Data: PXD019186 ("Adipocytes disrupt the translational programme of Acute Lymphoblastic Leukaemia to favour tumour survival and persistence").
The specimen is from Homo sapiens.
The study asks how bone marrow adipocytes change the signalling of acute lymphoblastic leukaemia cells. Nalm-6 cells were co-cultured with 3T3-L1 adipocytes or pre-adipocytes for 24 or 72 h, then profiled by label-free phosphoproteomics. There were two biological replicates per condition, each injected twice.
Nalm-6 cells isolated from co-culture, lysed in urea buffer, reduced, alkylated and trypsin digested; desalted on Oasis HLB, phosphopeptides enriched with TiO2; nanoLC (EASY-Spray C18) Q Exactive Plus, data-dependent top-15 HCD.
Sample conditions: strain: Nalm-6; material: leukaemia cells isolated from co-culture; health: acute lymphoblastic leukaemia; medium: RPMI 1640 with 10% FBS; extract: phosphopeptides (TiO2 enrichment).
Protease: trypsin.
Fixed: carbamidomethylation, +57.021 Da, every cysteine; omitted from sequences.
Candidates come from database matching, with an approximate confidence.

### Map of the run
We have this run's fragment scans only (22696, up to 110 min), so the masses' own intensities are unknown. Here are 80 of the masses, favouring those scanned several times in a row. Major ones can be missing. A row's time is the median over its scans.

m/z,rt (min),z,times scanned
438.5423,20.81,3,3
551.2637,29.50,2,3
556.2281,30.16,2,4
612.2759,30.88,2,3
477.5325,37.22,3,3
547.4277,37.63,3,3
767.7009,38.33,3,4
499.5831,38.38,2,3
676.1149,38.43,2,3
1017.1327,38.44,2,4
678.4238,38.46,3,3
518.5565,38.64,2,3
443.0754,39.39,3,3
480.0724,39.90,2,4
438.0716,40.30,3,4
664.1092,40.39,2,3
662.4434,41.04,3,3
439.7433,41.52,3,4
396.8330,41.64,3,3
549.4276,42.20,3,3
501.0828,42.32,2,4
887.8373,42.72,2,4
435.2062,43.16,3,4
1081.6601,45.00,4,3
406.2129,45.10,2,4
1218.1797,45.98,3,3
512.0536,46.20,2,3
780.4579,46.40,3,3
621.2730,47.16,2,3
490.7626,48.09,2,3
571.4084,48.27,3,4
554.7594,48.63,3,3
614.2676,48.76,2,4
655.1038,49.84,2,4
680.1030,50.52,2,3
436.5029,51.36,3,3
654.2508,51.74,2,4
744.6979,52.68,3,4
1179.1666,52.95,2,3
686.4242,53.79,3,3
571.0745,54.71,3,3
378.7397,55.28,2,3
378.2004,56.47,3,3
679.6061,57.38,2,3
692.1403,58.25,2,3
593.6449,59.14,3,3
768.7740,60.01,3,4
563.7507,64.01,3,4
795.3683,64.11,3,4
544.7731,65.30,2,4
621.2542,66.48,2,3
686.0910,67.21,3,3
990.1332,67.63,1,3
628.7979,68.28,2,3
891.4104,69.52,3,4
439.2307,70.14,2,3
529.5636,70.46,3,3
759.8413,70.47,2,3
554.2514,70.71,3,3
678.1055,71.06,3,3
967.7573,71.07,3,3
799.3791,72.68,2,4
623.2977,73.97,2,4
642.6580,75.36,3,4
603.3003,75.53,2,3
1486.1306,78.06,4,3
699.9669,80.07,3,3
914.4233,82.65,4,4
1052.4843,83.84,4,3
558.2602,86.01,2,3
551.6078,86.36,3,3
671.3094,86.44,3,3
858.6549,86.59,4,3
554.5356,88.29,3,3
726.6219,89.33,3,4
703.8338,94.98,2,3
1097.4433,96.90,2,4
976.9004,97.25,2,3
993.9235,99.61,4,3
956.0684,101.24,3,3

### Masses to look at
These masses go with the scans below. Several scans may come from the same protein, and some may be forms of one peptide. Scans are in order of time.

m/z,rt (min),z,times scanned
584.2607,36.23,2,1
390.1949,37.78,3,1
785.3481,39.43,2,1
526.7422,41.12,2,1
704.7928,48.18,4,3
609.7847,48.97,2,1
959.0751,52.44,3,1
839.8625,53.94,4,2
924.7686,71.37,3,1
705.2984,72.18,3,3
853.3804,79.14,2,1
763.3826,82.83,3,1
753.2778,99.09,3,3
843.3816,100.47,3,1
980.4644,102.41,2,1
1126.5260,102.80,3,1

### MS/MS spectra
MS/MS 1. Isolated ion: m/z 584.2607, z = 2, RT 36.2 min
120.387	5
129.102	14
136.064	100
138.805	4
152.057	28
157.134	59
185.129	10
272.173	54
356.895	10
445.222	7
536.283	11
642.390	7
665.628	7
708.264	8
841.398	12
Fragment matches: 272.173: y2; 185.129: b2; 157.134: a2
Top hit: AIGNNSATS(ph)PR, probability 55%
Source protein: TGF-beta-activated kinase 1 and MAP3K7-binding protein 2 (TAB2, Q9NYJ8), if the peptide is right

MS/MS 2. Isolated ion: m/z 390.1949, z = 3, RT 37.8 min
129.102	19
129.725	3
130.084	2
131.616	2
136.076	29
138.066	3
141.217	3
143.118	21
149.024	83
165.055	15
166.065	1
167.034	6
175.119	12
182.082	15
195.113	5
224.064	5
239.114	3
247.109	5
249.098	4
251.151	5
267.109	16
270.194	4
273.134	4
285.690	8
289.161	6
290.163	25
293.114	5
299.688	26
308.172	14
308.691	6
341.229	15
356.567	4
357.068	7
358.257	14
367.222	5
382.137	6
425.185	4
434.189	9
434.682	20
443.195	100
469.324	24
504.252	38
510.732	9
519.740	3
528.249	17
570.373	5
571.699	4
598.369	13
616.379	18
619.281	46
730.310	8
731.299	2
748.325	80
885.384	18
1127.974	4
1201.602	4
Fragment matches: 175.119: y1; 289.161: y2; 504.252: y4; 619.281: y5; 748.325: y6; 885.384: y7; 443.195: y7^2+; 528.249: y9^2+; 730.310: y6-18; 731.299: y6-17; 434.189: y7-18^2+; 434.682: y7-17^2+; 519.740: y9-17^2+; 143.118: a2; 239.114: HE-28 internal; 249.098: HE-18 internal; 251.151: IH internal; 267.109: HE internal; 308.172: GIH internal; 382.137: HED internal
Top hit: LGIHEDSQNR, probability 99%
Source protein: Heat shock protein HSP 90-alpha (HSP90AA1, P07900)

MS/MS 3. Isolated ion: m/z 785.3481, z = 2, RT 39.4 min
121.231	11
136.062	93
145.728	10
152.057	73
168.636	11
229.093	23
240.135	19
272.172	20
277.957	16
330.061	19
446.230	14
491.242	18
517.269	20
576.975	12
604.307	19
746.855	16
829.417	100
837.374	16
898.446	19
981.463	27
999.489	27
Fragment matches: 272.172: y2; 446.230: y4; 517.269: y5; 604.307: y6; 829.417: y8; 898.446: y9-98; 999.489: y10-98; 240.135: b3-18
Top hit: ASVSQTS(ph)PQSASSPR, probability 95%
Source protein: RB1-inducible coiled-coil protein 1 (RB1CC1, Q8TDY2)

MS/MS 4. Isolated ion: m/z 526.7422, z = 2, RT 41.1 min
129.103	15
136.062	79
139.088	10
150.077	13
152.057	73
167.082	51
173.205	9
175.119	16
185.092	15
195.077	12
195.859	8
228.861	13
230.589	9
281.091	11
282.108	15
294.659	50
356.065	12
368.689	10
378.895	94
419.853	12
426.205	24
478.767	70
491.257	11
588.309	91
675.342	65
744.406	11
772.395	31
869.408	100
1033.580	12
Fragment matches: 175.119: y1; 491.257: y4; 588.309: y5; 294.659: y5^2+; 675.342: y6; 772.395: y7; 281.091: b2
Top hit: LS(ph)PSPTSQR, probability 99%
Source protein: Prelamin-A/C (LMNA, P02545)

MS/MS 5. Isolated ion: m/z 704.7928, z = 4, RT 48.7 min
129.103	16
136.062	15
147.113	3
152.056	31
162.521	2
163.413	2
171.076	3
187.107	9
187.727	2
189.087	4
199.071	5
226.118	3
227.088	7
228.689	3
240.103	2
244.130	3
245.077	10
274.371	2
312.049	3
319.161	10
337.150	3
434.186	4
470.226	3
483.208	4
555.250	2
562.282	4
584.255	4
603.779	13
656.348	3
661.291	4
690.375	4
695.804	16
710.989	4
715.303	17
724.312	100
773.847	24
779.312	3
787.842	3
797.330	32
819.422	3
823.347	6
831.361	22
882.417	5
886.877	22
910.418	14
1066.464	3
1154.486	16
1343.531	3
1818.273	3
Fragment matches: 147.113: y1; 319.161: y3; 434.186: y4; 562.282: y5; 690.375: y6; 819.422: y7; 603.779: y10^2+; 661.291: y11^2+; 129.103: y1-18; 244.130: y2-18; 695.804: y12-98^2+; 724.312: y13-98^2+; 773.847: y14-98^2+; 831.361: y15-98^2+; 199.071: b2-18; 797.330: b7-18; 910.418: b8-18; 1154.486: b10-18; 189.087: a2; 245.077: ED internal; 470.226: EDKP internal; 584.255: PEIED internal
Top hit: ESEDKPEIEDVGS(ph)DEEEEKKDGDK, probability 99%
Source protein: Heat shock protein HSP 90-alpha (HSP90AA1, P07900)

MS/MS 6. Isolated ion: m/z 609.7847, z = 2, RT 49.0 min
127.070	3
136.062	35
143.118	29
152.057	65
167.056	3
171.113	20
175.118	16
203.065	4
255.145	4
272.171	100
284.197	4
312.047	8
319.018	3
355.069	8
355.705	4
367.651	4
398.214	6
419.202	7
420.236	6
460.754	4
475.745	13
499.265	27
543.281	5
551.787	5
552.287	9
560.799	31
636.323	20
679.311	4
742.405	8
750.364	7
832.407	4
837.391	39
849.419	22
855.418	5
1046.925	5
Fragment matches: 175.118: y1; 272.171: y2; 367.651: y6^2+; 171.113: b2; 284.197: b3; 255.145: y2-17; 398.214: y4-98; 499.265: y5-98; 636.323: y6-98; 750.364: y7-98; 837.391: y8-98; 419.202: y8-98^2+; 475.745: y9-98^2+; 849.419: b9-98; 143.118: a2; 560.799: prec-98^2+
Top hit: GLLSNHTGS(ph)PR, probability 98%
Source protein: Chromatin assembly factor 1 subunit A (CHAF1A, Q13111)

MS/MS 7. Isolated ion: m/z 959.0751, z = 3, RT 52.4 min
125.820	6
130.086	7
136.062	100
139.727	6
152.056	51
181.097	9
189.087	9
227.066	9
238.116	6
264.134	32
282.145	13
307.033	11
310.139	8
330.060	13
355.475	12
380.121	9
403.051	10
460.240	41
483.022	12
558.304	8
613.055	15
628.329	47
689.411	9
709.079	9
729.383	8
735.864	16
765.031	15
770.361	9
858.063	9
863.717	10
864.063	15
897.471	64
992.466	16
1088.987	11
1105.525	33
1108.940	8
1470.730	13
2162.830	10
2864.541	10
Fragment matches: 460.240: y4; 628.329: y6; 729.383: y7; 897.471: y9; 1470.730: y14; 735.864: y14^2+; 189.087: b2; 130.086: y1-17; 992.466: y20-98^2+; 1105.525: y22-98^2+; 380.121: PTT(ph) internal
Top hit: TSPTT(ph)PEASATNS(ph)PCTSKPATPAPSEK, probability 35%; else TSPTT(ph)PEAS(ph)ATNSPCTSKPATPAPSEK, probability 15%; else TS(ph)PTTPEASATNS(ph)PCTSKPATPAPSEK, probability 10%; else TSPT(ph)TPEASATNS(ph)PCTSKPATPAPSEK, probability 10%
The site of the modification is ambiguous.
Source protein: Chromodomain-helicase-DNA-binding protein 3 (CHD3, Q12873), if the peptide is right

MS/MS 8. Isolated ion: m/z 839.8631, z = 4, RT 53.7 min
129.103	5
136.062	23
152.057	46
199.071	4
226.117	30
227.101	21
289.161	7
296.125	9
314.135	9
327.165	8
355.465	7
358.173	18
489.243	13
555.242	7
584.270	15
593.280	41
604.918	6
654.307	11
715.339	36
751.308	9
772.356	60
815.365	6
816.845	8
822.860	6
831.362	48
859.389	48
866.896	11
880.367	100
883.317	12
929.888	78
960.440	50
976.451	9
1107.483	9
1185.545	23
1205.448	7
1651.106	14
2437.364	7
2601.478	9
Fragment matches: 289.161: y2; 489.243: y4; 715.339: y6; 358.173: y6^2+; 772.356: y7; 859.389: y8; 960.440: y9; 1185.545: y11; 593.280: y11^2+; 883.317: b7; 1205.448: b10; 751.308: b13^2+; 929.888: b16^2+; 584.270: y11-18^2+; 1107.483: b10-98; 831.362: b15-98^2+; 815.365: prec-98^4+; 226.117: PQ internal; 227.101: PE internal; 296.125: PES-18 internal; 314.135: PES internal; 327.165: PQT internal; 555.242: PAQEE internal; 654.307: PAQEEV internal
Top hit: RSS(ph)EEVDGQHPAQEEVPESPQTSGPEAENR, probability 45%; else RS(ph)SEEVDGQHPAQEEVPESPQTSGPEAENR, probability 45%
The site of the modification is ambiguous.
Source protein: CapZ-interacting protein (RCSD1, Q6JBY9)

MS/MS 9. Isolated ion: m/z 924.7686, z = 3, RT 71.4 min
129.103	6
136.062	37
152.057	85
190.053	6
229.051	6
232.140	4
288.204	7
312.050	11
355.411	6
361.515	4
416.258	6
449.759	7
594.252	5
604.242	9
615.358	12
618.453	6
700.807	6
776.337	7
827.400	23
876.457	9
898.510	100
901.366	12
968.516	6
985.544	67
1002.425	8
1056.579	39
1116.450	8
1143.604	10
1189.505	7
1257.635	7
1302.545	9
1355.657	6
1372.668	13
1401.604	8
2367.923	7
Fragment matches: 232.140: y2; 416.258: y4; 615.358: y6; 898.510: y9; 449.759: y9^2+; 985.544: y10; 1056.579: y11; 1143.604: y12; 1257.635: y13; 1372.668: y14; 190.053: b1; 604.242: b4; 901.366: b7; 1002.425: b8; 1116.450: b9; 594.252: b10^2+; 700.807: b12^2+; 968.516: y10-17; 1355.657: y14-17
Top hit: (ac)-M(ox)EERPAETNANVDNSASPSVAQLAGR, probability 99%
Source protein: CapZ-interacting protein (RCSD1, Q6JBY9)

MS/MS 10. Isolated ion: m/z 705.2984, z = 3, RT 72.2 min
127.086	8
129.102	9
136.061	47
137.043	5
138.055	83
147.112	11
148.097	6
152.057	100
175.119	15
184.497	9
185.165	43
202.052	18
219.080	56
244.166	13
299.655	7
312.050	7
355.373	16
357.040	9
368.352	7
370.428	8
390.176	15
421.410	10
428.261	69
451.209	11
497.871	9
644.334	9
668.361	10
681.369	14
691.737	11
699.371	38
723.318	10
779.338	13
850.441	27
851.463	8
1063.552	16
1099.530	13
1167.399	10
Fragment matches: 175.119: y1; 428.261: y4; 779.338: y7; 390.176: y7^2+; 219.080: b2; 681.369: y7-98; 1063.552: y11-98
Top hit: AM(ox)VS(ph)PFHSPPSTPSS(ph)PGVR, probability 50%; else AM(ox)VSPFHS(ph)PPSTPSS(ph)PGVR, probability 15%; else AM(ox)VS(ph)PFHSPPSTPS(ph)SPGVR, probability 10%
The site of the modification is ambiguous.
Source protein: CapZ-interacting protein (RCSD1, Q6JBY9), if the peptide is right

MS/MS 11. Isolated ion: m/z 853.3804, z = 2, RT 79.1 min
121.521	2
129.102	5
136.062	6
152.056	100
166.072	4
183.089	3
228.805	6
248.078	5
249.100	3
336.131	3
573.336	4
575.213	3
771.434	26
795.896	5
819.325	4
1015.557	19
Fragment matches: 573.336: y5; 771.434: y7; 1015.557: y9; 249.100: b2; 336.131: b3
Top hit: (pyro)-QHSSTS(ph)PFPTSTPLR, probability 60%; else (pyro)-QHSS(ph)TSPFPTSTPLR, probability 20%; else (pyro)-QHSST(ph)SPFPTSTPLR, probability 5%
The site of the modification is ambiguous.
Source protein: Chromatin assembly factor 1 subunit A (CHAF1A, Q13111)

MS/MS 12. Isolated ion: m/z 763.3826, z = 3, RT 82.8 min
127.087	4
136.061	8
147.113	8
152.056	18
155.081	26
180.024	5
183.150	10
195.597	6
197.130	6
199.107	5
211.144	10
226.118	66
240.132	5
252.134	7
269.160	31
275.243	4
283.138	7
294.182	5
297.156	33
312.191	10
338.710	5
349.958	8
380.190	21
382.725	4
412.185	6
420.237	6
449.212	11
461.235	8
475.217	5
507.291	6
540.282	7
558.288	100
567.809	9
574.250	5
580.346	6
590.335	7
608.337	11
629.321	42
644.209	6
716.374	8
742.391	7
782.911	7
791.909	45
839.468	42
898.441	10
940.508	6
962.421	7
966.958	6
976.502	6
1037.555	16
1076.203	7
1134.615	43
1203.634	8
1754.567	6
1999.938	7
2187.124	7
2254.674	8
Fragment matches: 147.113: y1; 461.235: y4; 558.288: y5; 629.321: y6; 839.468: y8; 420.237: y8^2+; 940.508: y9; 1037.555: y10; 1134.615: y11; 567.809: y11^2+; 155.081: b2; 226.118: b3; 297.156: b4; 507.291: b6; 608.337: b7; 540.282: y5-18; 1203.634: y12-98; 791.909: y16-98^2+; 590.335: b7-18; 127.087: a2; 269.160: a4; 580.346: a7; 183.150: PL-28 internal; 199.107: TP internal; 211.144: PL internal; 240.132: PAA internal; 252.134: PGP internal; 283.138: GPQ internal; 294.182: PLT-18 internal; 312.191: PLT internal; 380.190: PGPQ internal; 412.185: PGQE internal
Top hit: GPAAPLTPGPQS(ph)PPTPLAPGQEK, probability 99%
Source protein: Deformed epidermal autoregulatory factor 1 homolog (DEAF1, O75398)

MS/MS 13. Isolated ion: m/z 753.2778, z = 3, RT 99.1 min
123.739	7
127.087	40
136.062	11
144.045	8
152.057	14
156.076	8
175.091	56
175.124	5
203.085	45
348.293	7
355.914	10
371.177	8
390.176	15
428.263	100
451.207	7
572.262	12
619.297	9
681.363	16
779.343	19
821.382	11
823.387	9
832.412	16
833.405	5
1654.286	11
Fragment matches: 428.263: y4; 779.343: y7; 390.176: y7^2+; 203.085: b2; 681.363: y7-98; 572.262: y11-98^2+; 371.177: b4-98; 175.091: a2
Top hit: AMVS(ph)PFHS(ph)PPST(ph)PSS(ph)PGVR, probability 45%; else AMVS(ph)PFHS(ph)PPS(ph)TPSS(ph)PGVR, probability 30%; else AMVS(ph)PFHS(ph)PPST(ph)PS(ph)SPGVR, probability 5%
The site of the modification is ambiguous.
Source protein: CapZ-interacting protein (RCSD1, Q6JBY9), if the peptide is right

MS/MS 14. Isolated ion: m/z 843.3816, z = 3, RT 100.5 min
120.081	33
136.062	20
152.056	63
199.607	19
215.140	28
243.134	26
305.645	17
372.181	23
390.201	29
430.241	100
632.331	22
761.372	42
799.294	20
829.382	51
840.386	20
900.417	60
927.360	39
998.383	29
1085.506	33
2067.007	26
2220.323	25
Fragment matches: 430.241: y4; 799.294: y7; 927.360: y9; 998.383: y10; 243.134: b2; 390.201: b3; 632.331: b5; 761.372: b6; 829.382: y9-98; 900.417: y10-98; 1085.506: y12-98; 215.140: a2; 120.081: imm. F
Top hit: ELFIEEIQAGSQGQAGASDS(ph)PSAR, probability 70%; else ELFIEEIQAGSQGQAGAS(ph)DSPSAR, probability 15%
The site of the modification is ambiguous.
Source protein: Homeobox protein cut-like 1 (CUX1, P39880)

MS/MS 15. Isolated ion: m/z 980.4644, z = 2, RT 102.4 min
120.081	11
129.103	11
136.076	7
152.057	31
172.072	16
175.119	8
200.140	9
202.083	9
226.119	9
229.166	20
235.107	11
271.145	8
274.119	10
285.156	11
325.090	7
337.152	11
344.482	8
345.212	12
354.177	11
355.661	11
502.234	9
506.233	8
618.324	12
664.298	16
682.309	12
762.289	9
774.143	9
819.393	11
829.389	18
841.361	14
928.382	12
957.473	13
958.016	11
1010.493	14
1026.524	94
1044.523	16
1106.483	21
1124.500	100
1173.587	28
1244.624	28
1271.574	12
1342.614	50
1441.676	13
Fragment matches: 345.212: y3; 928.382: y8; 1124.500: y10; 1271.574: y11; 1342.614: y12; 1441.676: y13; 172.072: b2; 285.156: b3; 618.324: b6; 129.103: y1-18; 1026.524: y10-98; 1106.483: y10-18; 1173.587: y11-98; 1244.624: y12-98; 829.389: y15-18^2+; 354.177: b4-18; 502.234: b5-17; 202.083: SN internal; 235.107: SF internal; 120.081: imm. F
Top hit: GNISFVAFPVSNTNS(ph)PTK, probability 85%; else GNISFVAFPVSNT(ph)NSPTK, probability 10%
The site of the modification is ambiguous.
Source protein: Transcription factor Dp-2 (TFDP2, Q14188)

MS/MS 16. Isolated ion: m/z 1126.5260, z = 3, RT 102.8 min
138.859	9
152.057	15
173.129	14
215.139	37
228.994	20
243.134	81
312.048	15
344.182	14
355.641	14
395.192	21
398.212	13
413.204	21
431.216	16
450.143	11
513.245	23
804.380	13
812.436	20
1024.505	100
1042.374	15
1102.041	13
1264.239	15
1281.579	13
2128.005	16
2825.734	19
Fragment matches: 398.212: y3; 513.245: y4; 812.436: y7; 1024.505: y9; 1281.579: y22^2+; 243.134: b2; 344.182: b3; 431.216: b4; 413.204: b4-18; 2128.005: b20-98; 215.139: a2
Top hit: IETSIGQSTVIIDLTEDS(ph)NEQPDSLVDHNK, probability 35%; else IETSIGQSTVIIDLT(ph)EDSNEQPDSLVDHNK, probability 20%; else IETSIGQST(ph)VIIDLTEDSNEQPDSLVDHNK, probability 15%; else IETSIGQS(ph)TVIIDLTEDSNEQPDSLVDHNK, probability 15%
The site of the modification is ambiguous.
Source protein: Chromatin assembly factor 1 subunit A (CHAF1A, Q13111)

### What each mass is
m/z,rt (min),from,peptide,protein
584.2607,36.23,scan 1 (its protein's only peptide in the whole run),AIGNNSATS(ph)PR (uncertain),"TAB2, if the peptide is right (rests on one peptide)"
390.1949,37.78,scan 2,LGIHEDSQNR,HSP90AA1
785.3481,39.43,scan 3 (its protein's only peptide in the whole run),ASVSQTS(ph)PQSASSPR,RB1CC1 (rests on one peptide)
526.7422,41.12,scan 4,LS(ph)PSPTSQR,LMNA
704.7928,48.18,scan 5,ESEDKPEIEDVGS(ph)DEEEEKKDGDK,HSP90AA1
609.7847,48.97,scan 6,GLLSNHTGS(ph)PR,CHAF1A
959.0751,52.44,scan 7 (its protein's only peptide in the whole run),TSPTT(ph)PEASATNS(ph)PCTSKPATPAPSEK (only a guess),"CHD3, if the peptide is right (rests on one peptide)"
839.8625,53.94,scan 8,RSS(ph)EEVDGQHPAQEEVPESPQTSGPEAENR (site uncertain),RCSD1
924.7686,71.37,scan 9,(ac)-M(ox)EERPAETNANVDNSASPSVAQLAGR,RCSD1
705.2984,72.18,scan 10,AM(ox)VS(ph)PFHSPPSTPSS(ph)PGVR (uncertain),"RCSD1, if the peptide is right"
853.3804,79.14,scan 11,(pyro)-QHSSTS(ph)PFPTSTPLR (site uncertain),CHAF1A
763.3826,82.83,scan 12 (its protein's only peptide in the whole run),GPAAPLTPGPQS(ph)PPTPLAPGQEK,DEAF1 (rests on one peptide)
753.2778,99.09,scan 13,AMVS(ph)PFHS(ph)PPST(ph)PSS(ph)PGVR (only a guess),"RCSD1, if the peptide is right"
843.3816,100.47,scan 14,ELFIEEIQAGSQGQAGASDS(ph)PSAR (site uncertain),CUX1
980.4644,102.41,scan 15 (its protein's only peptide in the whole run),GNISFVAFPVSNTNS(ph)PTK (site uncertain),TFDP2 (rests on one peptide)
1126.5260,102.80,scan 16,IETSIGQSTVIIDLTEDS(ph)NEQPDSLVDHNK (site uncertain),CHAF1A

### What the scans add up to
- Scans 2 and 5: 2 peptides of Heat shock protein HSP 90-alpha (HSP90AA1, P07900). These scans cover residues 251-274 and 447-456 of its 732 residues.
- Scans 6, 11 and 16: 3 peptides of Chromatin assembly factor 1 subunit A (CHAF1A, Q13111). These scans cover residues 106-135, 305-319 and 764-774 of its 956 residues.
- Scans 8 and 9: 2 peptides of CapZ-interacting protein (RCSD1, Q6JBY9). These scans cover residues 1-26 and 266-295 of its 416 residues. Scans 10 and 13 may belong here too.